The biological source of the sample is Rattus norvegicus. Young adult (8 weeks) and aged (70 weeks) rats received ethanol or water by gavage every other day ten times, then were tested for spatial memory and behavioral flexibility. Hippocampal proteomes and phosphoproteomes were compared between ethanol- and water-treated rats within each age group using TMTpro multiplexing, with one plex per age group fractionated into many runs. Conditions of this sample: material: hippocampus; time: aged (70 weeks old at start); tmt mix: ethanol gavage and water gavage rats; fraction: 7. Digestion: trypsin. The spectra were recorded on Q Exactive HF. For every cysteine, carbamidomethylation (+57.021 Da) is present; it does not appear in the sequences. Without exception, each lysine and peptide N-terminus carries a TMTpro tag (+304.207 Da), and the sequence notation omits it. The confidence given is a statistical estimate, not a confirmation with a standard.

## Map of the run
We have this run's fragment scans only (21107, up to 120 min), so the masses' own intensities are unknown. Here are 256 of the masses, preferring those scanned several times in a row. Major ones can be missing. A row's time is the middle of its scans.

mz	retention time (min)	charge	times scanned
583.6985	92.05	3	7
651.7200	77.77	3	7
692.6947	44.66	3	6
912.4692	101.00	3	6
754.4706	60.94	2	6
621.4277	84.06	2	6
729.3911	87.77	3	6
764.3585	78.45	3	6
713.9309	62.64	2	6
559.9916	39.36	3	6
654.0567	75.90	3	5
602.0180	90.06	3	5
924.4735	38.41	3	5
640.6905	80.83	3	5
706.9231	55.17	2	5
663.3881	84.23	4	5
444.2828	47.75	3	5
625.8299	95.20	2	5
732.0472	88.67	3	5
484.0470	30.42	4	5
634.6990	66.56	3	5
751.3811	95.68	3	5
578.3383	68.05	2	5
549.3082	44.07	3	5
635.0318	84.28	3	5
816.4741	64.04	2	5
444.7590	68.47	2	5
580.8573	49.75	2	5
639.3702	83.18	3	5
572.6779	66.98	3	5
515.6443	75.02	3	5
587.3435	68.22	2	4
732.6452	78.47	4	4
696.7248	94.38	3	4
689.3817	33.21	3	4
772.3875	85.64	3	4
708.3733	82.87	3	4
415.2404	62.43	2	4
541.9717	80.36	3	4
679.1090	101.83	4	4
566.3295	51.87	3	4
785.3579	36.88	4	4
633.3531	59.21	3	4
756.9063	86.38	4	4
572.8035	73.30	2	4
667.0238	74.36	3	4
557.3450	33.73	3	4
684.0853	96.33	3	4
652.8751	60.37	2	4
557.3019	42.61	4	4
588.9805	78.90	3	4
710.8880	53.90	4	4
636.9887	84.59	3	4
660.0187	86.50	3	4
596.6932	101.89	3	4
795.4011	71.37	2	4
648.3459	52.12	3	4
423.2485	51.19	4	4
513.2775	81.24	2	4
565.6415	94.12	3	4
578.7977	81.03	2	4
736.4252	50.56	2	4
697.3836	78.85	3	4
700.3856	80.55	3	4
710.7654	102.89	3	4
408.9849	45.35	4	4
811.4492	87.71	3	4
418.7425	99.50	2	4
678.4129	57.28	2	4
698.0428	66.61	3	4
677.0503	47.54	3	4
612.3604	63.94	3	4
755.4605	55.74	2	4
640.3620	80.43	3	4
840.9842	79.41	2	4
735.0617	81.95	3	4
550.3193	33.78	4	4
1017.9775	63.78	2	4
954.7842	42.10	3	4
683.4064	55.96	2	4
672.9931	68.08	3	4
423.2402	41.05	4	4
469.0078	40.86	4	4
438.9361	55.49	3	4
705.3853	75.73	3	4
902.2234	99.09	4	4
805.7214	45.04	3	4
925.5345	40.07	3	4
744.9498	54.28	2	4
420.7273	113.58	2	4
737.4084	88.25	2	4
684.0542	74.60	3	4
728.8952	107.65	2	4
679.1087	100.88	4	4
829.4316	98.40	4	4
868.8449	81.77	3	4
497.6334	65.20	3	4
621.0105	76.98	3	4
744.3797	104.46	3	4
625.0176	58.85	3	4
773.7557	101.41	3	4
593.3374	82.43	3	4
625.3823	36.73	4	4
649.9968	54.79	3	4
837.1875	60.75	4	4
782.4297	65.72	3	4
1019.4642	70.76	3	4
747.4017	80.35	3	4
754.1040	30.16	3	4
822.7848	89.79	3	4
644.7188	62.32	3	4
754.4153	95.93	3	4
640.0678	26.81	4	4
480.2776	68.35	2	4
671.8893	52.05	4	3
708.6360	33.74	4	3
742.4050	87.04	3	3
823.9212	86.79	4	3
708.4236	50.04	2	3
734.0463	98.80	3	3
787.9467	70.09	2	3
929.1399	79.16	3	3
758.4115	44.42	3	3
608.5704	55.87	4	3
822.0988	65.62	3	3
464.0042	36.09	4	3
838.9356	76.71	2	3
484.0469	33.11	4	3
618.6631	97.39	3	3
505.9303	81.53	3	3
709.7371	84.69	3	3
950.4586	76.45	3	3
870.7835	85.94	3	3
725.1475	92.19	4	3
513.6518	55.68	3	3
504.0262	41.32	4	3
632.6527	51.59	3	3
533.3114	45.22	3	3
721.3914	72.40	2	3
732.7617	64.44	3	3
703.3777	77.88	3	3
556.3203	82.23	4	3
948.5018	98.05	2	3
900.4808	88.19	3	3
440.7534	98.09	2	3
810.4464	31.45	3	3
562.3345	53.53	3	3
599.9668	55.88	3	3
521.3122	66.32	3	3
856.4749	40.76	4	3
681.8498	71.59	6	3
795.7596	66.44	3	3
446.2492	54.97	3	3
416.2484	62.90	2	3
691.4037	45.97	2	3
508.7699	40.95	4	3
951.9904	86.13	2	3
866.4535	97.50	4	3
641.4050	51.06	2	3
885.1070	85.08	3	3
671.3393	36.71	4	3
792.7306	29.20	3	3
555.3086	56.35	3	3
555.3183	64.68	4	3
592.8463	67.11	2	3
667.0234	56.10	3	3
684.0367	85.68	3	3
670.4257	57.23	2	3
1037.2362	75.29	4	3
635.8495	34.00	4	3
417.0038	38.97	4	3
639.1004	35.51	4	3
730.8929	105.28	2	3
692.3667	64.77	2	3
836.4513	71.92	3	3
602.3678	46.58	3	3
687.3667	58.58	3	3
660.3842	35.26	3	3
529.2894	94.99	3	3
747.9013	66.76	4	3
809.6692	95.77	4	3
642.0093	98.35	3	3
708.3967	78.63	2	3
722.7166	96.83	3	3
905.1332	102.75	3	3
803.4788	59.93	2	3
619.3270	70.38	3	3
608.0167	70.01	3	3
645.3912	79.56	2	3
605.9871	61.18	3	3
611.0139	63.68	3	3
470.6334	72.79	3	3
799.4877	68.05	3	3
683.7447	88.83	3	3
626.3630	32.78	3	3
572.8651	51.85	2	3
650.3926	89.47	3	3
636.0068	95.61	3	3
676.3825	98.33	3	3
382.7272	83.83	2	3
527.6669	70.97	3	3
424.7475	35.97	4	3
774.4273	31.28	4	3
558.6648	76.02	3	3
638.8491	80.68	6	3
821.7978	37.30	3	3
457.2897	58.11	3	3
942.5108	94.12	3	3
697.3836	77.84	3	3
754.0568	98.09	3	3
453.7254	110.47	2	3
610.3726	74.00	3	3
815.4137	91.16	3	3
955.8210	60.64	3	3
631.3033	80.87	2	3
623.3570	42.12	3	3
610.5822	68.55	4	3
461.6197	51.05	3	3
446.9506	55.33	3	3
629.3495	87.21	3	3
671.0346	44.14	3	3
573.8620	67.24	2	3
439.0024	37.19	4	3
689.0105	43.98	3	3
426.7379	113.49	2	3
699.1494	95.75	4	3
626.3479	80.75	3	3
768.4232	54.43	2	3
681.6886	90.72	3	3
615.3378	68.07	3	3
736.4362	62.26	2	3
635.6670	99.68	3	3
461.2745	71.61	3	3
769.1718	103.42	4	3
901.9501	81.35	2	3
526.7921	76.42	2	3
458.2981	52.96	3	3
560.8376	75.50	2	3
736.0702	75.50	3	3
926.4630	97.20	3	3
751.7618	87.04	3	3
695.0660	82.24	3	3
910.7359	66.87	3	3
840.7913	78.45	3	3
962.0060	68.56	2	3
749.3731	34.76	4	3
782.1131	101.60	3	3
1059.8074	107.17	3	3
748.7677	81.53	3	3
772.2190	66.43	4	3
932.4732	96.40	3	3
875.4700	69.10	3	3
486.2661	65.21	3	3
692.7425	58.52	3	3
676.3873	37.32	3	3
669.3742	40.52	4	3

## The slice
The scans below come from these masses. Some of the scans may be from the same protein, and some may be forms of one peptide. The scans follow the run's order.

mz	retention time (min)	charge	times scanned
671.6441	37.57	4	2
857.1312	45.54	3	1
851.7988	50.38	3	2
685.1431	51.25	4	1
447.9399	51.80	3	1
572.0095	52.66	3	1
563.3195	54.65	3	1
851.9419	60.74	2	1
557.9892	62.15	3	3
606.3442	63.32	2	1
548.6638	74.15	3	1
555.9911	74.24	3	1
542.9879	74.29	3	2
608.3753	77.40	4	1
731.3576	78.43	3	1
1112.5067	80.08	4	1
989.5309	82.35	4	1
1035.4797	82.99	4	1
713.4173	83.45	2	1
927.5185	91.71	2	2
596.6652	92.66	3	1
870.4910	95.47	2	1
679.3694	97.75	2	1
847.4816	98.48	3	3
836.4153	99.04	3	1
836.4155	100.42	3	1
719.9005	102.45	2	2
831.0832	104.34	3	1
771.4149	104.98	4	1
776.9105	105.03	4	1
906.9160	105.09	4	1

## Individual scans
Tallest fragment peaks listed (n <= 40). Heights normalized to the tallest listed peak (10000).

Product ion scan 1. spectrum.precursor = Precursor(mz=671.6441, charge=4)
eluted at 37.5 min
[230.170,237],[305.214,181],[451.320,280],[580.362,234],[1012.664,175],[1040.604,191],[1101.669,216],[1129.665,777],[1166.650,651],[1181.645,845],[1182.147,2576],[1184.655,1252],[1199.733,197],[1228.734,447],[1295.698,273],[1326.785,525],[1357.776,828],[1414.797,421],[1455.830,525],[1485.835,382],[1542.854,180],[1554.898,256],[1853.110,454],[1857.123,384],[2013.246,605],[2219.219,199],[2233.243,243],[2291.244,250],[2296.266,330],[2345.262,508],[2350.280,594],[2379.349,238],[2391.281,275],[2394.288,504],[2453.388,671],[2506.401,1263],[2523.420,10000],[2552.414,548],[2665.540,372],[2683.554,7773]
Shortlist:
- LRPAATSQVEGAGEKEK (90%)
Source protein: Zinc finger protein 512 (Zfp512, A0A8I6A0X6)
Fragment ions: 451.32 (y1 +K); 580.36 (y2 +E); 1012.66 (y3 +K); 1326.79 (y7); 1455.83 (y8 +E); 1554.90 (y9 +V); 1129.67 (b8); 1228.73 (b9 +V); 1357.78 (b10 +E); 1414.80 (b11 +G); 1485.84 (b12 +A); 1542.85 (b13 +G); 2233.24 (b16 +EKE); 1101.67 (a8); 2683.55 (parent); 305.21 (intact tag)

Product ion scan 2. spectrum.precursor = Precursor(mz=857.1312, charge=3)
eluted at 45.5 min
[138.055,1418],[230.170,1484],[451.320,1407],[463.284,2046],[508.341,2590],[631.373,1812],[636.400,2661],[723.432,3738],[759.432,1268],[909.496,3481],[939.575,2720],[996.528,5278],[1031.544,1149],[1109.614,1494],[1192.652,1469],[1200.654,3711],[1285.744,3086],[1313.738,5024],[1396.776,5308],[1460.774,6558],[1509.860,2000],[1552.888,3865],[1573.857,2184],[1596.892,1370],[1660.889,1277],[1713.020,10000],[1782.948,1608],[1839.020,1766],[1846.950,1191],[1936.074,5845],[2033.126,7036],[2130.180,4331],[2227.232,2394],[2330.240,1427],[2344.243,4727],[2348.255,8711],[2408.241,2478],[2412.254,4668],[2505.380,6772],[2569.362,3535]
Shortlist:
- SKDTCIM(+15.99)ISGESGAGK (99%)
Source protein: Unconventional myosin-Id (Myo1d, Q63357)
Fragment ions: 451.32 (y1 +K); 508.34 (y2 +G); 636.40 (y4 +GA); 723.43 (y5 +S); 909.50 (y7 +GE); 996.53 (y8 +S); 1109.61 (y9 +I); 939.58 (b3 +SKD); 1200.65 (b5 +TC); 1313.74 (b6 +I); 1460.77 (b7 +M(+15.99)); 1573.86 (b8 +I); 1660.89 (b9 +S); 1846.95 (b11 +GE); 1192.65 (y10-64); 1396.78 (b7-64); 1509.86 (b8-64); 1596.89 (b9-64); 1782.95 (b11-64); 1285.74 (a6); 2569.36 (parent)

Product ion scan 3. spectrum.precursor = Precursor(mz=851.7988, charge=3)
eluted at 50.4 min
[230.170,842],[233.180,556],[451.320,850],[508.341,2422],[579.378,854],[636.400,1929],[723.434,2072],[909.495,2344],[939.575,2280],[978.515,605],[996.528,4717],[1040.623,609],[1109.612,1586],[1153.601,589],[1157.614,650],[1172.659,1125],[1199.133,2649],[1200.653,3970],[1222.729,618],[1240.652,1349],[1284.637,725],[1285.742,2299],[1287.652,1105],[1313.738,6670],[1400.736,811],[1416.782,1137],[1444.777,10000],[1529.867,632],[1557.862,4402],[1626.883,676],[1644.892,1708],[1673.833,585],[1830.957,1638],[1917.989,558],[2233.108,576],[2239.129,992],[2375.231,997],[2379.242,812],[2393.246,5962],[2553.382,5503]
Compared with scan 2, the neutral mass is about 16.00 Da lighter. Shared peaks include scan 2's b6, y1, y2, y4, y5, y7, y8 and y9. Moved by the same mass: scan 2's b7 to 1444.78, b8 to 1557.86, b9 to 1644.89, b11 to 1830.96.
Shortlist:
- SKDTCIMISGESGAGK (99%)
Source protein: Unconventional myosin-Id (Myo1d, Q63357)
Fragment ions: 451.32 (y1 +K); 508.34 (y2 +G); 579.38 (y3 +A); 636.40 (y4 +G); 723.43 (y5 +S); 909.50 (y7 +GE); 996.53 (y8 +S); 1109.61 (y9 +I); 1240.65 (y10 +M); 939.58 (b3 +SKD); 1040.62 (b4 +T); 1200.65 (b5 +C); 1313.74 (b6 +I); 1444.78 (b7 +M); 1557.86 (b8 +I); 1644.89 (b9 +S); 1830.96 (b11 +GE); 1917.99 (b12 +S); 978.52 (y8-18); 1626.88 (b9-18); 1172.66 (a5); 1285.74 (a6); 1416.78 (a7); 1529.87 (a8); 2553.38 (parent)

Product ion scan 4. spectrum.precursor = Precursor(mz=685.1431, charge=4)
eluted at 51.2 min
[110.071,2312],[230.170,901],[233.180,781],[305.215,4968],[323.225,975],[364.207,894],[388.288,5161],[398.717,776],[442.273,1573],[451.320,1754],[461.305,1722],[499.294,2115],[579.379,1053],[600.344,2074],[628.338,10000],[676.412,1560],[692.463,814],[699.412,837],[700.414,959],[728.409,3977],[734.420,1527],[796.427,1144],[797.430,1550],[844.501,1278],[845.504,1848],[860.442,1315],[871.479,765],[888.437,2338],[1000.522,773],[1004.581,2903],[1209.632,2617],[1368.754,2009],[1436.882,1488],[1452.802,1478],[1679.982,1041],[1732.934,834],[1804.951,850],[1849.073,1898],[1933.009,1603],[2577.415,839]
Shortlist:
- LAMNHEQDKEQLIQK (99%)
Source protein: RB1-inducible coiled-coil protein 1 (Rb1cc1, D3ZHK4)
Fragment ions: 451.32 (y1 +K); 579.38 (y2 +Q); 692.46 (y3 +I); 734.42 (b4); 871.48 (b5 +H); 1000.52 (b6 +E); 1804.95 (b10); 1933.01 (b11 +Q); 1849.07 (y10-18); 110.07 (imm(H)); 305.22 (intact tag)

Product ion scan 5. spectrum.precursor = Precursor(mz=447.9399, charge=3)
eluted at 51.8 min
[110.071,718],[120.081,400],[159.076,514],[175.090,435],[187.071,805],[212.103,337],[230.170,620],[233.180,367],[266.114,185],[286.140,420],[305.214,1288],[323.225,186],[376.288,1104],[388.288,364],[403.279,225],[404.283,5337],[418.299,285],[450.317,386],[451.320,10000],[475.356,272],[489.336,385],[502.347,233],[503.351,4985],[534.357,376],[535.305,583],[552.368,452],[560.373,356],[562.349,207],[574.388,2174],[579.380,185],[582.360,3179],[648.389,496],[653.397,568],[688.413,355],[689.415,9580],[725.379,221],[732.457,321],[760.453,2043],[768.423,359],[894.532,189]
Shortlist:
- VVADAMK (99%)
Source protein: Unconventional myosin-Id (Myo1d, Q63357)
Fragment ions: 451.32 (y1 +K); 582.36 (y2 +M); 653.40 (y3 +A); 768.42 (y4 +D); 404.28 (b1 +V); 503.35 (b2 +V); 574.39 (b3 +A); 689.42 (b4 +D); 760.45 (b5 +A); 376.29 (a1); 475.36 (a2); 732.46 (a5); 159.08 (int(AD-28)); 187.07 (int(AD)); 286.14 (int(VAD)); 305.21 (intact tag)

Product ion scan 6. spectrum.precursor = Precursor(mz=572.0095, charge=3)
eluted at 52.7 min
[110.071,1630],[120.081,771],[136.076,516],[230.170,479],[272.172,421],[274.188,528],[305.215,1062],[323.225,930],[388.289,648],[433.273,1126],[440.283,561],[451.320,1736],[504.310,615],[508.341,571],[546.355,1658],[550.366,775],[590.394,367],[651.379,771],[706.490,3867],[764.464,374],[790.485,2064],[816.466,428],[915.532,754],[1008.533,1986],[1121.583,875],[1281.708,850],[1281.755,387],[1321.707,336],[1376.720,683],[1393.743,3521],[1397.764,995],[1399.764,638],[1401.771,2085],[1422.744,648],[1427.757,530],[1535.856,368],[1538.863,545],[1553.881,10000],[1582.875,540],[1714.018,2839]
Shortlist:
- QAFLEDVRK (99%)
Source protein: 6-phosphogluconate dehydrogenase, decarboxylating (Pgd, P85968)
Fragment ions: 451.32 (y1 +K); 706.49 (y3 +VR); 1281.76 (y8); 433.27 (b1 +Q); 504.31 (b2 +A); 651.38 (b3 +F); 764.46 (b4 +L); 1008.53 (b6 +ED); 590.39 (y2-17); 1714.02 (parent); 120.08 (imm(F)); 305.22 (intact tag)

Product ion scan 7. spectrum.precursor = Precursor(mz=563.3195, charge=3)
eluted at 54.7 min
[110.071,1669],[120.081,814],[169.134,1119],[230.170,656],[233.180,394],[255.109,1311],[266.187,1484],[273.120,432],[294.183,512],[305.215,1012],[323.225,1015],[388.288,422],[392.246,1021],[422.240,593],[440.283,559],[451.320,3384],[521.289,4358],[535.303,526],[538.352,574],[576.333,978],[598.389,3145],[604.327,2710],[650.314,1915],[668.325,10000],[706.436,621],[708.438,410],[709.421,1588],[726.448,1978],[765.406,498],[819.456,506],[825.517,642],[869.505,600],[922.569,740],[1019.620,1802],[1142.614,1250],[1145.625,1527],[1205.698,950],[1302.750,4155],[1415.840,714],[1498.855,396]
Shortlist:
- SEM(+15.99)PPVQFK at M+1 (90%)
Source protein: Rap1 GTPase-GDP dissociation stimulator 1 (Rap1gds1, A0A0G2K1D2)
Fragment ions: 451.32 (y1 +K); 598.39 (y2 +F); 726.45 (y3 +Q); 825.52 (y4 +V); 922.57 (y5 +P); 1019.62 (y6 +P); 392.25 (b1 +S); 521.29 (b2 +E); 668.33 (b3 +M(+15.99)); 708.44 (y3-18); 709.42 (y3-17); 604.33 (b3-64); 650.31 (b3-18); 294.18 (int(PPV)); 422.24 (int(PPVQ)); 120.08 (imm(F)); 305.22 (intact tag)

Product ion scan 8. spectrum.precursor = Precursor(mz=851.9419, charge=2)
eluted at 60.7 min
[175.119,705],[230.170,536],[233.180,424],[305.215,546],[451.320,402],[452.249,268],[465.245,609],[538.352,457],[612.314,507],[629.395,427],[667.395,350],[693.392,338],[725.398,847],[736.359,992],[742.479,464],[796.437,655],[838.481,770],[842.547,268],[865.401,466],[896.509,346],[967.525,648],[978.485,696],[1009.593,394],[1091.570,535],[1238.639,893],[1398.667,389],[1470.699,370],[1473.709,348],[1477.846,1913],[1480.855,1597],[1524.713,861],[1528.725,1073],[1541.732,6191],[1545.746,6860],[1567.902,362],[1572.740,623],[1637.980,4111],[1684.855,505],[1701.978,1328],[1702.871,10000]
Shortlist:
- CFLLESNSSSVR (99%)
Source protein: E3 ubiquitin-protein ligase UBR4 (Ubr4, Q2TL32)
Fragment ions: 175.12 (y1 +R); 736.36 (y7); 865.40 (y8 +E); 978.49 (y9 +L); 1091.57 (y10 +L); 1238.64 (y11 +F); 465.25 (b1 +C); 612.31 (b2 +F); 725.40 (b3 +L); 838.48 (b4 +L); 967.53 (b5 +E); 1702.87 (parent); 305.22 (intact tag)

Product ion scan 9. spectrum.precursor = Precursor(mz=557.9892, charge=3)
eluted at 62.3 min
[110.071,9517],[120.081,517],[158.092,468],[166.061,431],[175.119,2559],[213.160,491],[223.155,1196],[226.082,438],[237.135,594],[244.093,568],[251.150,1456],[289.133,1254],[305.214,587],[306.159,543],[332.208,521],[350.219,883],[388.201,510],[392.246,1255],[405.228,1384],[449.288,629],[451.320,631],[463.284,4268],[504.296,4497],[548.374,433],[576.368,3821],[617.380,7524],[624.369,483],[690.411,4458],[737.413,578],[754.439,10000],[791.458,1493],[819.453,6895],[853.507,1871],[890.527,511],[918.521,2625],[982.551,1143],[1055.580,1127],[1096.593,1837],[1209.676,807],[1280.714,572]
Shortlist:
- SALNEVHLVVMR (99%)
Source protein: E3 ubiquitin-protein ligase UBR4 (Ubr4, Q2TL32)
Fragment ions: 175.12 (y1 +R); 306.16 (y2 +M); 405.23 (y3 +V); 504.30 (y4 +V); 617.38 (y5 +L); 754.44 (y6 +H); 853.51 (y7 +V); 982.55 (y8 +E); 1096.59 (y9 +N); 1209.68 (y10 +L); 1280.71 (y11 +A); 392.25 (b1 +S); 463.28 (b2 +A); 576.37 (b3 +L); 690.41 (b4 +N); 819.45 (b5 +E); 918.52 (b6 +V); 1055.58 (b7 +H); 158.09 (y1-17); 289.13 (y2-17); 388.20 (y3-17); 737.41 (y6-17); 548.37 (a3); 791.46 (a5); 890.53 (a6); 213.16 (int(LV)); 223.16 (int(HL-28)); 226.08 (int(NE-18)); 237.14 (int(VH)); 244.09 (int(NE)); 251.15 (int(HL)); 350.22 (int(VHL)); 449.29 (int(VHLV)); 110.07 (imm(H)); 305.21 (intact tag)

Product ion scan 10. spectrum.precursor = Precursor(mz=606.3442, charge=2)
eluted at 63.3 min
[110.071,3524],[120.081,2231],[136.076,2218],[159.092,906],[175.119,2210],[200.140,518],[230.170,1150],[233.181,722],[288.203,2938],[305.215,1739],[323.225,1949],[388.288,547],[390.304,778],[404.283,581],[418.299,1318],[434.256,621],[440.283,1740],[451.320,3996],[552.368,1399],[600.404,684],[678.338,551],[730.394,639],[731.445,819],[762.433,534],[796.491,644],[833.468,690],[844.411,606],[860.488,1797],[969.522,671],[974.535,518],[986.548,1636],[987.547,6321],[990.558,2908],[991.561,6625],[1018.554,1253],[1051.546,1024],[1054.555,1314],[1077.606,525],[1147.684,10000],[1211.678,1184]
Shortlist:
- LM(+15.99)VMEIR (50%)
- LMVM(+15.99)EIR (40%)
These differ only in where the modification sits.
Source protein: Proteasome activator complex subunit 1 (Psme1, Q63797)
Fragment ions, assuming the first: 175.12 (y1 +R); 288.20 (y2 +I); 418.30 (b1 +L); 730.39 (y6-64); 600.40 (b3-64); 731.45 (b4-64); 860.49 (b5-64); 390.30 (a1); 1211.68 (parent); 305.22 (intact tag)

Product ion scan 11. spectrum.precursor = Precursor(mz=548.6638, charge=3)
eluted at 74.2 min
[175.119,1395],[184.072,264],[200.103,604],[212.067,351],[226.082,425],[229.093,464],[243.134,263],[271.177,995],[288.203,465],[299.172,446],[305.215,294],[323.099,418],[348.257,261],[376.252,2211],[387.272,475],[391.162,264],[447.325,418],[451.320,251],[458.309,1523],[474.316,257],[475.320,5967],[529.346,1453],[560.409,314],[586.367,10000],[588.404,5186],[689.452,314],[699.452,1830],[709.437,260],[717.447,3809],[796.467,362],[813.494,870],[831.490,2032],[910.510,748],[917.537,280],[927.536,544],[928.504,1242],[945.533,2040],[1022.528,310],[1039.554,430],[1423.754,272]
Shortlist:
- AVLENNLGAAVLR (99%)
Source protein: Methionine adenosyltransferase 2 subunit beta (Mat2b, Q5U2R0)
Fragment ions: 175.12 (y1 +R); 288.20 (y2 +L); 387.27 (y3 +V); 458.31 (y4 +A); 529.35 (y5 +A); 586.37 (y6 +G); 699.45 (y7 +L); 813.49 (y8 +N); 927.54 (y9 +N); 376.25 (b1 +A); 475.32 (b2 +V); 588.40 (b3 +L); 717.45 (b4 +E); 831.49 (b5 +N); 945.53 (b6 +N); 271.18 (y2-17); 796.47 (y8-17); 910.51 (y9-17); 1039.55 (y10-17); 928.50 (b6-17); 348.26 (a1); 447.33 (a2); 560.41 (a3); 689.45 (a4); 917.54 (a6); 200.10 (int(GAA)); 229.09 (int(NN)); 243.13 (int(LE)); 299.17 (int(GAAV)); 305.22 (intact tag)

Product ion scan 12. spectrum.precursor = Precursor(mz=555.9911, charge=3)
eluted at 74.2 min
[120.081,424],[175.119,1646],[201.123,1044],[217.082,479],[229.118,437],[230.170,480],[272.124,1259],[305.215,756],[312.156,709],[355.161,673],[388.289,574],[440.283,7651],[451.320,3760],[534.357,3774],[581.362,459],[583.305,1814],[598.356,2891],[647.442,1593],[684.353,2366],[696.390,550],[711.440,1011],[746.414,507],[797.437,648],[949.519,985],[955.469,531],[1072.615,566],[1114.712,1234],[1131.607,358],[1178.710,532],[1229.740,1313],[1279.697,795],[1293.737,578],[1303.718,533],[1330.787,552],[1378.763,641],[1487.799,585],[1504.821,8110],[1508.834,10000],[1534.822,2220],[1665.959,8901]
Shortlist:
- AVLENNLGAAVLR with a sodium ion in place of a proton (+21.982 Da); the site is not settled (25%)
- LRGRNM(+15.99)LETVR at M+1 (20%)
More than one sequence is compatible with the scan.
Source protein: Methionine adenosyltransferase 2 subunit beta (Mat2b, Q5U2R0), if the peptide is right
Fragment ions, assuming the first: 175.12 (y1 +R); 1279.70 (b10); 1378.76 (b11 +V); 949.52 (b6-18); 1665.96 (parent); 305.22 (intact tag)

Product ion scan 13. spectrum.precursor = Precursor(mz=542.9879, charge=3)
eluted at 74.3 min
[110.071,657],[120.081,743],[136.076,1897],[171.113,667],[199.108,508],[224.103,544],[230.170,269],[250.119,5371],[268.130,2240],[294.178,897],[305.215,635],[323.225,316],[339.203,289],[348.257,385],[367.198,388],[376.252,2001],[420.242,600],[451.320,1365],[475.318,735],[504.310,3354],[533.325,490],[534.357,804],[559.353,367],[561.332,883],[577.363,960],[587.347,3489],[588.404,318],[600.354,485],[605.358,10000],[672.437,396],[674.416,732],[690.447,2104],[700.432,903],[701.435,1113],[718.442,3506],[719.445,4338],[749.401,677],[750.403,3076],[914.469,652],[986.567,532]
Shortlist: unidentified

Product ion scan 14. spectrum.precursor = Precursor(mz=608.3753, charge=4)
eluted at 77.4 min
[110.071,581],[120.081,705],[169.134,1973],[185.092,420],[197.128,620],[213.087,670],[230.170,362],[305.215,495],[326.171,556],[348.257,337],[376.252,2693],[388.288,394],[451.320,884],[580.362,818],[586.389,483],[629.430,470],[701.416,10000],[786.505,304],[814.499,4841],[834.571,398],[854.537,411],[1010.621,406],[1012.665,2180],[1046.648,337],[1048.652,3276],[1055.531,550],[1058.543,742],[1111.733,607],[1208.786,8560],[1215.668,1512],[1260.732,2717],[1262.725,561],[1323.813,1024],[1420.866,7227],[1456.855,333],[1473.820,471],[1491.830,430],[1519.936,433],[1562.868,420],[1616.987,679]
Shortlist:
- APLDIPVPDPVKEK (99%)
Source protein: Proteasome activator complex subunit 1 (Psme1, Q63797)
Fragment ions: 451.32 (y1 +K); 580.36 (y2 +E); 1012.67 (y3 +K); 1111.73 (y4 +V); 1208.79 (y5 +P); 1323.81 (y6 +D); 1420.87 (y7 +P); 1519.94 (y8 +V); 1616.99 (y9 +P); 376.25 (b1 +A); 586.39 (b3 +PL); 701.42 (b4 +D); 814.50 (b5 +I); 1010.62 (b7 +PV); 348.26 (a1); 786.51 (a5); 169.13 (int(PV-28)); 185.09 (int(PD-28)); 197.13 (int(PV)); 213.09 (int(PD)); 326.17 (int(PLD)); 629.43 (int(PVK)); 305.22 (intact tag)

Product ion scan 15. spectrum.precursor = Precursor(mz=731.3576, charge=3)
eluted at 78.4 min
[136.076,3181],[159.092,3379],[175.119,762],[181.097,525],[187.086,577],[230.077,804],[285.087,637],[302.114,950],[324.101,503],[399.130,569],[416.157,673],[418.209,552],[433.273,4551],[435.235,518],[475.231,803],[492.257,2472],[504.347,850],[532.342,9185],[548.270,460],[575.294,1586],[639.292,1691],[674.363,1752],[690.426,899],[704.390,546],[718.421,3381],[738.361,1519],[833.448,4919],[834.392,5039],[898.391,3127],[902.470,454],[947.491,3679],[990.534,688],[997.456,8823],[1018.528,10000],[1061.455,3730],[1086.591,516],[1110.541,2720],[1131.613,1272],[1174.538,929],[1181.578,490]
Shortlist:
- QVWDNALYCVM(+15.99)GPYR (99%)
Source protein: Synaptic vesicle glycoprotein 2B (Sv2b, Q63564)
Fragment ions: 175.12 (y1 +R); 435.24 (y3 +PY); 492.26 (y4 +G); 639.29 (y5 +M(+15.99)); 738.36 (y6 +V); 898.39 (y7 +C); 1061.46 (y8 +Y); 1174.54 (y9 +L); 433.27 (b1 +Q); 532.34 (b2 +V); 718.42 (b3 +W); 833.45 (b4 +D); 947.49 (b5 +N); 1018.53 (b6 +A); 1131.61 (b7 +L); 418.21 (y3-17); 475.23 (y4-17); 575.29 (y5-64); 674.36 (y6-64); 834.39 (y7-64); 997.46 (y8-64); 1110.54 (y9-64); 1181.58 (y10-64); 504.35 (a2); 690.43 (a3); 990.53 (a6); 230.08 (int(DN)); 302.11 (int(WD)); 324.10 (int(YC)); 416.16 (int(WDN)); 136.08 (imm(Y)); 159.09 (imm(W))

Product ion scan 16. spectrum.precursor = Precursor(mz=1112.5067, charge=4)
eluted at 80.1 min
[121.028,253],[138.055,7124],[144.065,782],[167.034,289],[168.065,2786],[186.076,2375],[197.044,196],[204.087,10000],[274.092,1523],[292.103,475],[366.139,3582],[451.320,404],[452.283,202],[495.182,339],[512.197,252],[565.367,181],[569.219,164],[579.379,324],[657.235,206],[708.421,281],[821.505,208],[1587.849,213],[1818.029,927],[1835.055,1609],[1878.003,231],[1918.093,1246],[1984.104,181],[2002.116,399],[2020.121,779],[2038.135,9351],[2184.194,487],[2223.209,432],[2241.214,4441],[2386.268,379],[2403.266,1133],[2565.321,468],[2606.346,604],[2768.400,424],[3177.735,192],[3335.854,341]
Shortlist:
- FINSTFLEQK plus an N-glycan near 2612 Da; its composition is open (90%)
Source protein: Synaptic vesicle glycoprotein 2B (Sv2b, Q63564)
Fragment ions: 451.32 (y1 +K); 579.38 (y2 +Q); 708.42 (y3 +E); 821.51 (y4 +L); 452.28 (b1 +F); 565.37 (b2 +I); 138.06 (HexNAc fragment); 144.07 (HexNAc fragment); 168.07 (HexNAc-2H2O); 186.08 (HexNAc-H2O); 204.09 (HexNAc); 274.09 (NeuAc-H2O); 292.10 (NeuAc); 366.14 (HexHexNAc); 512.20 (HexHexNAcFuc); 657.24 (HexHexNAcNeuAc); 1835.06 (Y0); 2038.14 (Y1); 2184.19 (Y1+Fuc); 2241.21 (Y2); 2403.27 (Y3); 2565.32 (Y4)

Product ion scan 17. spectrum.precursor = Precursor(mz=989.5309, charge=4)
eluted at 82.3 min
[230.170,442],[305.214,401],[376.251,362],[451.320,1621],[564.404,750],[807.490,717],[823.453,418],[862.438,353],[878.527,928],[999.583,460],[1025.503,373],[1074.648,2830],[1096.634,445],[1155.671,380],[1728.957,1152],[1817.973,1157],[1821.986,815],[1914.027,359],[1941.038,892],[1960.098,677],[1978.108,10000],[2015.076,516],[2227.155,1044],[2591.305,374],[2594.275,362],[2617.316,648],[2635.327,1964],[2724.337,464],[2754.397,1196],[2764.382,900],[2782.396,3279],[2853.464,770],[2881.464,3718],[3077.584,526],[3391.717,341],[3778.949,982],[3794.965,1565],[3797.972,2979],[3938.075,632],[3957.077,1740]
Shortlist: not identified

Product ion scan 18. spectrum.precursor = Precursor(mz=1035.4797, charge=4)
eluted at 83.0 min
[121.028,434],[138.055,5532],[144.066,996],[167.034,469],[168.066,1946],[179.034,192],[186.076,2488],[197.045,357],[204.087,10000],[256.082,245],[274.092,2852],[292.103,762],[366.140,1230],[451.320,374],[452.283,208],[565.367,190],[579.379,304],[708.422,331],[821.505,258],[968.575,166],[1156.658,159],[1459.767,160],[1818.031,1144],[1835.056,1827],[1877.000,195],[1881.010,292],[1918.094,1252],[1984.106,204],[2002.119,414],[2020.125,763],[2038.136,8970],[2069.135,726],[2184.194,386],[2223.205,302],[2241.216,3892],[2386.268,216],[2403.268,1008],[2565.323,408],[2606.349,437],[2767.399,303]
Shortlist:
- FIN(+2303.84)STFLEQK (90%)
Source protein: Synaptic vesicle glycoprotein 2B (Sv2b, Q63564)
Fragment ions: 451.32 (y1 +K); 579.38 (y2 +Q); 708.42 (y3 +E); 821.51 (y4 +L); 968.58 (y5 +F); 1156.66 (y7 +ST); 452.28 (b1 +F); 565.37 (b2 +I); 138.06 (HexNAc fragment); 144.07 (HexNAc fragment); 168.07 (HexNAc-2H2O); 186.08 (HexNAc-H2O); 204.09 (HexNAc); 274.09 (NeuAc-H2O); 292.10 (NeuAc); 366.14 (HexHexNAc); 1835.06 (Y0); 2038.14 (Y1); 2184.19 (Y1+Fuc); 2241.22 (Y2); 2403.27 (Y3); 2565.32 (Y4)

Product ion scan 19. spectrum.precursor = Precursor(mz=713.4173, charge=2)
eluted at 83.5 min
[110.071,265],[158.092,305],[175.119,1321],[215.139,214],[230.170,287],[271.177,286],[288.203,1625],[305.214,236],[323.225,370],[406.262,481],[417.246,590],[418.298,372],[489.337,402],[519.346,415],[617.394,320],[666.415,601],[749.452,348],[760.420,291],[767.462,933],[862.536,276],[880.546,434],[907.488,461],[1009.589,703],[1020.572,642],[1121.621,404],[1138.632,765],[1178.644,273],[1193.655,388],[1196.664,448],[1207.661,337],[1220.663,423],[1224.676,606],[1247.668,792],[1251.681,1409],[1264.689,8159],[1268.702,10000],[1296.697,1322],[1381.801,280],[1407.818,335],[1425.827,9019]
Shortlist:
- TLFTLEELR (99%)
Source protein: Unconventional myosin-Id (Myo1d, Q63357)
Fragment ions: 175.12 (y1 +R); 288.20 (y2 +L); 417.25 (y3 +E); 760.42 (y6 +TLE); 907.49 (y7 +F); 1020.57 (y8 +L); 406.26 (b1 +T); 519.35 (b2 +L); 666.42 (b3 +F); 767.46 (b4 +T); 880.55 (b5 +L); 1009.59 (b6 +E); 1138.63 (b7 +E); 158.09 (y1-17); 271.18 (y2-17); 749.45 (b4-18); 862.54 (b5-18); 1425.83 (parent); 305.21 (intact tag)

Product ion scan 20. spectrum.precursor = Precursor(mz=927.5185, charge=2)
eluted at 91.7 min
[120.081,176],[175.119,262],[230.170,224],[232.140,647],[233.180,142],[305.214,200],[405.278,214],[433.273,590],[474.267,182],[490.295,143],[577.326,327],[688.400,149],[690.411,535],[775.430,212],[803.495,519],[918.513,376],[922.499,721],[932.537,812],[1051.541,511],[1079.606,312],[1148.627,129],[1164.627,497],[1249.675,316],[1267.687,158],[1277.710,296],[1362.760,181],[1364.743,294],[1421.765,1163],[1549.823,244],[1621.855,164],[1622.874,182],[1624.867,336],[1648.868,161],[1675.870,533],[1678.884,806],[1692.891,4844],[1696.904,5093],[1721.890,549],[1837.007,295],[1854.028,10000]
Shortlist:
- QGSLIEFSTILEGR (99%)
Source protein: Wolframin ER transmembrane glycoprotein (Wfs1, E9PT53)
Fragment ions: 175.12 (y1 +R); 232.14 (y2 +G); 474.27 (y4 +LE); 688.40 (y6 +TI); 775.43 (y7 +S); 922.50 (y8 +F); 1051.54 (y9 +E); 1164.63 (y10 +I); 1277.71 (y11 +L); 1364.74 (y12 +S); 1421.77 (y13 +G); 433.27 (b1 +Q); 490.30 (b2 +G); 577.33 (b3 +S); 690.41 (b4 +L); 803.50 (b5 +I); 932.54 (b6 +E); 1079.61 (b7 +F); 1267.69 (b9 +ST); 1148.63 (b8-18); 1249.68 (b9-18); 1362.76 (b10-18); 405.28 (a1); 918.51 (parent-18^2+); 1854.03 (parent); 120.08 (imm(F)); 305.21 (intact tag)

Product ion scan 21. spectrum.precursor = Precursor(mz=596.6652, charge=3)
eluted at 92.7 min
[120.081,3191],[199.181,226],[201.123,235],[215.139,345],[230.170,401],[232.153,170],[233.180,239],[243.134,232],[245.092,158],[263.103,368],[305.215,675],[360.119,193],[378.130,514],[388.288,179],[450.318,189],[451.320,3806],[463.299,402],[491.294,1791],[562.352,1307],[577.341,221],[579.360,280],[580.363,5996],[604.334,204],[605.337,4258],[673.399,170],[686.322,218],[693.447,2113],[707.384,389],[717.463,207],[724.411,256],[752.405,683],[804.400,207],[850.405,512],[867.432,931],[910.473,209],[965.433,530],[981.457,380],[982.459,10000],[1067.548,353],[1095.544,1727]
Shortlist:
- WNFDDLLEK (99%)
Source protein: Developmentally-regulated GTP-binding protein 1 (Drg1, Q5I0F0)
Fragment ions: 451.32 (y1 +K); 580.36 (y2 +E); 693.45 (y3 +L); 491.29 (b1 +W); 605.34 (b2 +N); 752.41 (b3 +F); 867.43 (b4 +D); 982.46 (b5 +D); 1095.54 (b6 +L); 562.35 (y2-18); 850.41 (b4-17); 965.43 (b5-17); 463.30 (a1); 577.34 (a2); 724.41 (a3); 1067.55 (a6); 215.14 (int(LE-28)); 243.13 (int(LE)); 263.10 (int(FD)); 378.13 (int(FDD)); 120.08 (imm(F)); 305.22 (intact tag)

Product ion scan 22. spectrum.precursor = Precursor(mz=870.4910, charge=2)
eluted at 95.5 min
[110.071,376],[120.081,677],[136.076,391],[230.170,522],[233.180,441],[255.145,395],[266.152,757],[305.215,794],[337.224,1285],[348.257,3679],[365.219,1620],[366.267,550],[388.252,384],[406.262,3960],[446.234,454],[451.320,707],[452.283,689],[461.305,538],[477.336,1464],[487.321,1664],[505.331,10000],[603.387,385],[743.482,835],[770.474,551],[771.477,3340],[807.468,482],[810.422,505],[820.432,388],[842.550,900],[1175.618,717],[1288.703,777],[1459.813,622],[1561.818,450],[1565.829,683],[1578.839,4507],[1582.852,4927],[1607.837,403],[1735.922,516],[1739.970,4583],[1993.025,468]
Shortlist:
- FLNQLTSVFNPR (80%)
Source protein: E3 ubiquitin-protein ligase UBR4 (Ubr4, Q2TL32), if the peptide is right
Fragment ions: 820.43 (y7); 1175.62 (y10 +NQL); 1288.70 (y11 +L); 452.28 (b1 +F); 807.47 (b4 +LNQ); 255.15 (y2-17); 1739.97 (parent); 120.08 (imm(F)); 305.22 (intact tag)

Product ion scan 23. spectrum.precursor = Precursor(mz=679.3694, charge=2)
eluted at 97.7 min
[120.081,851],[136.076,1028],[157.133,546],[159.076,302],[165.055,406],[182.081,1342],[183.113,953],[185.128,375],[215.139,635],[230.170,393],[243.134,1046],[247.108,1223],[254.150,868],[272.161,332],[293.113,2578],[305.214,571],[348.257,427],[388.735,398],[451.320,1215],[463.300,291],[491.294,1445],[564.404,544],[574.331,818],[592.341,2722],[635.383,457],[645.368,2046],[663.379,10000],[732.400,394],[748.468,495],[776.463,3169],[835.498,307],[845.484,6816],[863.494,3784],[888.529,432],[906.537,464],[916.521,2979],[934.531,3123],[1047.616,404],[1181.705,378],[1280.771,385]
Shortlist:
- WTAISALEY (99%)
Source protein: 6-phosphogluconate dehydrogenase, decarboxylating (Pgd, P85968)
Fragment ions: 182.08 (y1 +Y); 491.29 (b1 +W); 592.34 (b2 +T); 663.38 (b3 +A); 776.46 (b4 +I); 863.49 (b5 +S); 934.53 (b6 +A); 1047.62 (b7 +L); 293.11 (y2-18); 574.33 (b2-18); 645.37 (b3-18); 845.48 (b5-18); 916.52 (b6-18); 463.30 (a1); 635.38 (a3); 748.47 (a4); 835.50 (a5); 906.54 (a6); 157.13 (int(AI-28)); 159.08 (int(SA)); 185.13 (int(AI)); 215.14 (int(LE-28)); 243.13 (int(LE)); 254.15 (int(AIS-18)); 272.16 (int(AIS)); 136.08 (imm(Y)); 305.21 (intact tag)

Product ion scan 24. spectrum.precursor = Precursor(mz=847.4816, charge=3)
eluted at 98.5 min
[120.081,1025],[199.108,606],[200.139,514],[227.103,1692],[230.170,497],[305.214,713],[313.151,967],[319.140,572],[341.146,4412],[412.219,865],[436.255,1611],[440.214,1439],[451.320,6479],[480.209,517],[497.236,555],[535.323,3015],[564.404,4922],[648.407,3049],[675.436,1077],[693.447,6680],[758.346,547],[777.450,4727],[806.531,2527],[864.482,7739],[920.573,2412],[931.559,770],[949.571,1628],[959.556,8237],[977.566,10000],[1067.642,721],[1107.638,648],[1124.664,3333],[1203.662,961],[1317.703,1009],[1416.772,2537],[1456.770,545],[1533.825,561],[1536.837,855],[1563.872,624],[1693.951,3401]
Shortlist:
- MVLESLPENVGFNIEIK (99%)
Source protein: Glycerophosphocholine phosphodiesterase GPCPD1 (Gpcpd1, Q80VJ4)
Fragment ions: 451.32 (y1 +K); 564.40 (y2 +I); 693.45 (y3 +E); 806.53 (y4 +I); 920.57 (y5 +N); 1067.64 (y6 +F); 1124.66 (y7 +G); 1563.87 (y11); 436.26 (b1 +M); 535.32 (b2 +V); 648.41 (b3 +L); 777.45 (b4 +E); 864.48 (b5 +S); 977.57 (b6 +L); 1203.66 (b8 +PE); 1317.70 (b9 +N); 1416.77 (b10 +V); 675.44 (y3-18); 1107.64 (y7-17); 959.56 (b6-18); 1456.77 (b11-17); 949.57 (a6); 199.11 (int(PE-28)); 227.10 (int(PE)); 319.14 (int(GFN)); 341.15 (int(PEN)); 440.21 (int(PENV)); 497.24 (int(PENVG)); 120.08 (imm(F)); 305.21 (intact tag)

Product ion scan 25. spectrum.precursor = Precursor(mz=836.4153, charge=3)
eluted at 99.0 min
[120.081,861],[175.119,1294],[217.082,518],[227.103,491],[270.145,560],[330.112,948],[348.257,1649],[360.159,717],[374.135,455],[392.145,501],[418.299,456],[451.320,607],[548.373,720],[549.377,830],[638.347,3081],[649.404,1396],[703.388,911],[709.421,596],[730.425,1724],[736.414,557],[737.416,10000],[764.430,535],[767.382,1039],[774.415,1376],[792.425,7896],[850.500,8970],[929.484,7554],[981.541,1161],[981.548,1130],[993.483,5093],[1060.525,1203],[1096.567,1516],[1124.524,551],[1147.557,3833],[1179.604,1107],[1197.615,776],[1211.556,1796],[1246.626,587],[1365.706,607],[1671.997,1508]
Shortlist:
- ADFVLMDTVSMPEFM(+15.99)ANLR (99%)
Source protein: Unconventional myosin-Id (Myo1d, Q63357)
Fragment ions: 175.12 (y1 +R); 767.38 (y6); 993.48 (y8 +PE); 1124.52 (y9 +M); 1211.56 (y10 +S); 638.35 (b3 +ADF); 737.42 (b4 +V); 850.50 (b5 +L); 981.54 (b6 +M); 1096.57 (b7 +D); 1197.62 (b8 +T); 703.39 (y6-64); 929.48 (y8-64); 1060.53 (y9-64); 1147.56 (y10-64); 1246.63 (y11-64); 1179.60 (b8-18); 1365.71 (b10-18); 348.26 (a1); 709.42 (a4); 217.08 (int(DT)); 227.10 (int(PE)); 360.16 (int(LMD)); 120.08 (imm(F))

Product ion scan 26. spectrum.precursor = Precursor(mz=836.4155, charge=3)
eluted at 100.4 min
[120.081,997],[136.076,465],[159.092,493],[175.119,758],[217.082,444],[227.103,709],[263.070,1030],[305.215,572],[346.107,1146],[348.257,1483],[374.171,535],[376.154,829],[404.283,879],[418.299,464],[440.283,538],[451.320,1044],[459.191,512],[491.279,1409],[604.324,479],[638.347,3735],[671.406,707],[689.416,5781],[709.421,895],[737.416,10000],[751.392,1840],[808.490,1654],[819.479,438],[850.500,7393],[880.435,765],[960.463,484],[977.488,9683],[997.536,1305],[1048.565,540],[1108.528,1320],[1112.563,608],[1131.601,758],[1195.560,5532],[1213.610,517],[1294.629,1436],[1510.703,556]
The same precursor as scan 25. A modification may sit on another residue here, which would move the fragments between the two sites. Shared peaks include that scan's b3, b4, b5 and y1.
Shortlist:
- ADFVLM(+15.99)DTVSMPEFMANLR (99%)
Source protein: Unconventional myosin-Id (Myo1d, Q63357)
Fragment ions: 175.12 (y1 +R); 604.32 (y5); 751.39 (y6 +F); 880.44 (y7 +E); 977.49 (y8 +P); 1108.53 (y9 +M); 1195.56 (y10 +S); 1294.63 (y11 +V); 1510.70 (y13 +DT); 491.28 (b2 +AD); 638.35 (b3 +F); 737.42 (b4 +V); 850.50 (b5 +L); 997.54 (b6 +M(+15.99)); 1112.56 (b7 +D); 1213.61 (b8 +T); 960.46 (y8-17); 1048.57 (b7-64); 348.26 (a1); 709.42 (a4); 217.08 (int(DT)); 227.10 (int(PE)); 263.07 (int(M(+15.99)D)); 374.17 (int(PEF)); 376.15 (int(LM(+15.99)D)); 120.08 (imm(F)); 305.22 (intact tag)

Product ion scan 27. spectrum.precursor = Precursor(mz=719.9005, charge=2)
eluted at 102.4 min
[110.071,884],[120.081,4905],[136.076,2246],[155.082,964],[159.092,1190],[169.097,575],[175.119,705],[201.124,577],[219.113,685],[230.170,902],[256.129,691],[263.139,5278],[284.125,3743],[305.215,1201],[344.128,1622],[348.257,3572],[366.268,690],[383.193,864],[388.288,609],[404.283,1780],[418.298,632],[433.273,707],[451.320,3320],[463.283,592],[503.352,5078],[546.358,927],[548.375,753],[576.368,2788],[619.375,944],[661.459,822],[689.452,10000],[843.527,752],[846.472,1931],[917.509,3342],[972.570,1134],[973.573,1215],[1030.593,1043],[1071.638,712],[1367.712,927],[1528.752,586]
Shortlist:
- GTLLPGEVFAM (99%)
Source protein: Glycerophosphocholine phosphodiesterase GPCPD1 (Gpcpd1, Q80VJ4)
Fragment ions: 463.28 (b2 +GT); 576.37 (b3 +L); 689.45 (b4 +L); 843.53 (b6 +PG); 972.57 (b7 +E); 1071.64 (b8 +V); 548.38 (a3); 661.46 (a4); 284.13 (int(PGE)); 383.19 (int(PGEV)); 120.08 (imm(F)); 305.22 (intact tag); 973.57 (b7 iso1)

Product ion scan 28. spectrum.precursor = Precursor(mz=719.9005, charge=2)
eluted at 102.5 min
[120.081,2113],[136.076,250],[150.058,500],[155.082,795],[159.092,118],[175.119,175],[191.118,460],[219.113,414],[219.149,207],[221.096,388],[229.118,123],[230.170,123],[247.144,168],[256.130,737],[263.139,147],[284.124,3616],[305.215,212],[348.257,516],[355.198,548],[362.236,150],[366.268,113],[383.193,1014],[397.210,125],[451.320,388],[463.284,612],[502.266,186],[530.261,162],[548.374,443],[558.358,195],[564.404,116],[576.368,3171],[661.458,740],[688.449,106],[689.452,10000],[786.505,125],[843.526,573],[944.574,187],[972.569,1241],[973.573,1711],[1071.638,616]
The same precursor as scan 27 and at about the same time. The peaks in common include scan 27's b2, b3, b4, b6, b7 and b8.
Shortlist:
- GTLLPGEVFAM (99%)
Source protein: Glycerophosphocholine phosphodiesterase GPCPD1 (Gpcpd1, Q80VJ4)
Fragment ions: 150.06 (y1 +M); 221.10 (y2 +A); 362.24 (b1 +G); 463.28 (b2 +T); 576.37 (b3 +L); 689.45 (b4 +L); 786.51 (b5 +P); 843.53 (b6 +G); 972.57 (b7 +E); 1071.64 (b8 +V); 558.36 (b3-18); 548.37 (a3); 661.46 (a4); 944.57 (a7); 155.08 (int(PG)); 191.12 (int(FA-28)); 219.11 (int(FA)); 219.15 (int(VF-28)); 229.12 (int(EV)); 247.14 (int(VF)); 284.12 (int(PGE)); 383.19 (int(PGEV)); 397.21 (int(LPGE)); 530.26 (int(PGEVF)); 120.08 (imm(F)); 305.22 (intact tag)

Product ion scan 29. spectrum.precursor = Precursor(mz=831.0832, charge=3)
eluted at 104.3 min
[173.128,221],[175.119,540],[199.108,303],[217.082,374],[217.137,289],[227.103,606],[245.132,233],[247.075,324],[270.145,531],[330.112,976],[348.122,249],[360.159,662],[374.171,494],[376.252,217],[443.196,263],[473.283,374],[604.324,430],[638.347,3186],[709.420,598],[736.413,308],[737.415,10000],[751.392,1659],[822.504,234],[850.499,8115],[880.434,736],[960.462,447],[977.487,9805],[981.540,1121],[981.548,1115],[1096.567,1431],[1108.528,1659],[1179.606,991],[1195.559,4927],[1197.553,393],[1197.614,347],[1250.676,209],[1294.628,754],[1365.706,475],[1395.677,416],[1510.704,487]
Against scan 25, this peptide measures about 16.00 Da lighter. Shared peaks include that scan's b3, b4, b5, b6, b7, b8 and y1. Moved by the same mass: that scan's y6 to 751.39, y8 to 977.49, y9 to 1108.53, y10 to 1195.56.
Shortlist:
- ADFVLMDTVSMPEFMANLR (99%)
Source protein: Unconventional myosin-Id (Myo1d, Q63357)
Fragment ions: 175.12 (y1 +R); 473.28 (y4 +ANL); 604.32 (y5 +M); 751.39 (y6 +F); 880.43 (y7 +E); 977.49 (y8 +P); 1108.53 (y9 +M); 1195.56 (y10 +S); 1294.63 (y11 +V); 1395.68 (y12 +T); 1510.70 (y13 +D); 376.25 (b1 +A); 638.35 (b3 +DF); 737.42 (b4 +V); 850.50 (b5 +L); 981.54 (b6 +M); 1096.57 (b7 +D); 1197.61 (b8 +T); 960.46 (y8-17); 1179.61 (b8-18); 1365.71 (b10-18); 709.42 (a4); 822.50 (a5); 199.11 (int(PE-28)); 217.08 (int(DT)); 217.14 (int(LM-28)); 227.10 (int(PE)); 245.13 (int(LM)); 247.08 (int(MD)); 330.11 (int(MDT-18)); 348.12 (int(MDT)); 360.16 (int(LMD)); 374.17 (int(PEF))

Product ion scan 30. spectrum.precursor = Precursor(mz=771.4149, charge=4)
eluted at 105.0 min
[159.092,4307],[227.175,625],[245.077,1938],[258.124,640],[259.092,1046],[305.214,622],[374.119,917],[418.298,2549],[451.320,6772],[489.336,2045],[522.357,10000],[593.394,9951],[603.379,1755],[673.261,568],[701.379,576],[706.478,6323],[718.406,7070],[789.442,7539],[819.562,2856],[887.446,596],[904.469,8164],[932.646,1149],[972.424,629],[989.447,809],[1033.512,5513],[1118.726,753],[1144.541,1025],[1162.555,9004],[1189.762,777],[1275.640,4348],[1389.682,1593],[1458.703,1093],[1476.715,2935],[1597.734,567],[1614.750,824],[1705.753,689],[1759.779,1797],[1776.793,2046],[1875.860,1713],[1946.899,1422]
Shortlist:
- LANDADEELNSCSAVAWLILAAK (99%)
Source protein: Wolframin ER transmembrane glycoprotein (Wfs1, E9PT53)
Fragment ions: 451.32 (y1 +K); 522.36 (y2 +A); 593.39 (y3 +A); 706.48 (y4 +L); 819.56 (y5 +I); 932.65 (y6 +L); 1118.73 (y7 +W); 1189.76 (y8 +A); 418.30 (b1 +L); 489.34 (b2 +A); 603.38 (b3 +N); 718.41 (b4 +D); 789.44 (b5 +A); 904.47 (b6 +D); 1033.51 (b7 +E); 1162.56 (b8 +E); 1275.64 (b9 +L); 1389.68 (b10 +N); 1476.72 (b11 +S); 701.38 (b4-17); 887.45 (b6-17); 1144.54 (b8-18); 1458.70 (b11-18); 1705.75 (b13-18); 1776.79 (b14-18); 1875.86 (b15-18); 1946.90 (b16-18); 227.18 (int(LI)); 245.08 (int(DE)); 258.12 (int(AW)); 259.09 (int(EE)); 374.12 (int(DEE)); 159.09 (imm(W)); 305.21 (intact tag)

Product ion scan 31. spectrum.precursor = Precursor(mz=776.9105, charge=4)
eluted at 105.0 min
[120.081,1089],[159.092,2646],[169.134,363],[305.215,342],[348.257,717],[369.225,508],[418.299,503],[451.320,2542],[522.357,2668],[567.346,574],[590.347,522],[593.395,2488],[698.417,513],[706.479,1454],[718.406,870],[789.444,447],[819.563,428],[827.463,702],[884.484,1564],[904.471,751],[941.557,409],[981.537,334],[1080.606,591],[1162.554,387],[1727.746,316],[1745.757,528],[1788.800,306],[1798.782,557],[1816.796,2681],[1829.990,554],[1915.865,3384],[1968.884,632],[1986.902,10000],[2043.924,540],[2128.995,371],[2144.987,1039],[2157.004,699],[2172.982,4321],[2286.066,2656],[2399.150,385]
Shortlist: unassigned

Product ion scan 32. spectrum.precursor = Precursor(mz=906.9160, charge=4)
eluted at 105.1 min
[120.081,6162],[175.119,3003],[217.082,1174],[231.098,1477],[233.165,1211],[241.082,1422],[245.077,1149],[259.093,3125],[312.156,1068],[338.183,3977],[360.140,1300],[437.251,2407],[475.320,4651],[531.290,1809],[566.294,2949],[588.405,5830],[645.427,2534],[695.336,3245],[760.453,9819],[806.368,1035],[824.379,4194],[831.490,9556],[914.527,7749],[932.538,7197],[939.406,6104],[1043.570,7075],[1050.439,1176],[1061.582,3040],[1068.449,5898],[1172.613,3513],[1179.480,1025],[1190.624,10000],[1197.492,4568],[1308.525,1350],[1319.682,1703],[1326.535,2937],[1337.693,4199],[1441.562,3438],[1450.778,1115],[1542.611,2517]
Shortlist:
- GLLGDATEEFIESLDSTTDEEEDEEEVYR (99%)
Source protein: E3 ubiquitin-protein ligase UBR4 (Ubr4, Q2TL32)
Fragment ions: 175.12 (y1 +R); 338.18 (y2 +Y); 437.25 (y3 +V); 566.29 (y4 +E); 695.34 (y5 +E); 824.38 (y6 +E); 939.41 (y7 +D); 1068.45 (y8 +E); 1197.49 (y9 +E); 1326.54 (y10 +E); 1441.56 (y11 +D); 1542.61 (y12 +T); 475.32 (b2 +GL); 588.41 (b3 +L); 645.43 (b4 +G); 760.45 (b5 +D); 831.49 (b6 +A); 932.54 (b7 +T); 1061.58 (b8 +E); 1190.62 (b9 +E); 1337.69 (b10 +F); 1450.78 (b11 +I); 806.37 (y6-18); 1050.44 (y8-18); 1179.48 (y9-18); 1308.53 (y10-18); 914.53 (b7-18); 1043.57 (b8-18); 1172.61 (b9-18); 1319.68 (b10-18); 217.08 (int(ES)); 231.10 (int(TE)); 241.08 (int(EE-18)); 245.08 (int(DE)); 259.09 (int(EE)); 360.14 (int(TEE)); 120.08 (imm(F))

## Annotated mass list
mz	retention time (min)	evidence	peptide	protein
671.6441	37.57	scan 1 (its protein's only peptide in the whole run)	LRPAATSQVEGAGEKEK	Zfp512 (rests on one peptide)
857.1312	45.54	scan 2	SKDTCIM(+15.99)ISGESGAGK	Myo1d
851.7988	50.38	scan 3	SKDTCIMISGESGAGK	Myo1d
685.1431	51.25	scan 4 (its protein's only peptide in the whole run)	LAMNHEQDKEQLIQK	Rb1cc1 (rests on one peptide)
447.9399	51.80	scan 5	VVADAMK	Myo1d
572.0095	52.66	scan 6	QAFLEDVRK	Pgd
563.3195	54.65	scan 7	SEM(+15.99)PPVQFK at M+1	Rap1gds1
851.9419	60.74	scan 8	CFLLESNSSSVR	Ubr4
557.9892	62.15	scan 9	SALNEVHLVVMR	Ubr4
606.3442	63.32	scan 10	LM(+15.99)VMEIR (site uncertain)	Psme1
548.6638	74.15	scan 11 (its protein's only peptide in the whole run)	AVLENNLGAAVLR	Mat2b (rests on one peptide)
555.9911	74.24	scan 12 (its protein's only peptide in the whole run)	AVLENNLGAAVLR plus a sodium ion in place of a proton (+21.982 Da), site not determined (only a guess)	Mat2b, if the peptide is right (rests on one peptide)
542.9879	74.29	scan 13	unlabelled	-
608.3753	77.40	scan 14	APLDIPVPDPVKEK	Psme1
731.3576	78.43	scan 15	QVWDNALYCVM(+15.99)GPYR	Sv2b
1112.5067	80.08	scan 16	FINSTFLEQK plus an N-glycan near 2612 Da; its composition is open	Sv2b
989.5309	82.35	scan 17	unlabelled	-
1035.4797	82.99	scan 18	FIN(+2303.84)STFLEQK	Sv2b
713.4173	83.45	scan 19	TLFTLEELR	Myo1d
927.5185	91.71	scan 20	QGSLIEFSTILEGR	Wfs1
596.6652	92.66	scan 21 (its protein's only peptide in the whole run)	WNFDDLLEK	Drg1 (rests on one peptide)
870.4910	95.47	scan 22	FLNQLTSVFNPR (uncertain)	Ubr4, if the peptide is right
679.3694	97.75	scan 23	WTAISALEY	Pgd
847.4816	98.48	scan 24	MVLESLPENVGFNIEIK	Gpcpd1
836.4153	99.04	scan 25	ADFVLMDTVSMPEFM(+15.99)ANLR	Myo1d
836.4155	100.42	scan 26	ADFVLM(+15.99)DTVSMPEFMANLR	Myo1d
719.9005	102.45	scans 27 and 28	GTLLPGEVFAM	Gpcpd1
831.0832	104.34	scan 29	ADFVLMDTVSMPEFMANLR	Myo1d
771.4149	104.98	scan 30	LANDADEELNSCSAVAWLILAAK	Wfs1
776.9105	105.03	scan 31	unlabelled	-
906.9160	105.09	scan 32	GLLGDATEEFIESLDSTTDEEEDEEEVYR	Ubr4

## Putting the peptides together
- Scans 2, 3, 5, 19, 25, 26 and 29: 4 peptides of Unconventional myosin-Id (Myo1d, Q63357). These scans cover residues 12-30, 93-108, 249-255 and 686-694 of its 1006 residues.
- Scans 6 and 23: 2 peptides of 6-phosphogluconate dehydrogenase, decarboxylating (Pgd, P85968). These scans cover residues 266-274 and 317-325 of its 483 residues.
- Scans 8, 9 and 32: 3 peptides of E3 ubiquitin-protein ligase UBR4 (Ubr4, Q2TL32). These scans cover residues 3058-3069, 3425-3436 and 4457-4485 of its 5194 residues. Scan 22 may belong here too.
- Scans 10 and 14: 2 peptides of Proteasome activator complex subunit 1 (Psme1, Q63797). These scans cover residues 59-72 and 214-220 of its 249 residues.
- Scans 15, 16 and 18: 2 peptides of Synaptic vesicle glycoprotein 2B (Sv2b, Q63564). These scans cover residues 373-387 and 514-523 of its 683 residues.
- Scans 20 and 30: 2 peptides of Wolframin ER transmembrane glycoprotein (Wfs1, E9PT53). These scans cover residues 167-189 and 872-885 of its 943 residues.
- Scans 24, 27 and 28: 2 peptides of Glycerophosphocholine phosphodiesterase GPCPD1 (Gpcpd1, Q80VJ4). These scans cover residues 12-22 and 443-459 of its 672 residues.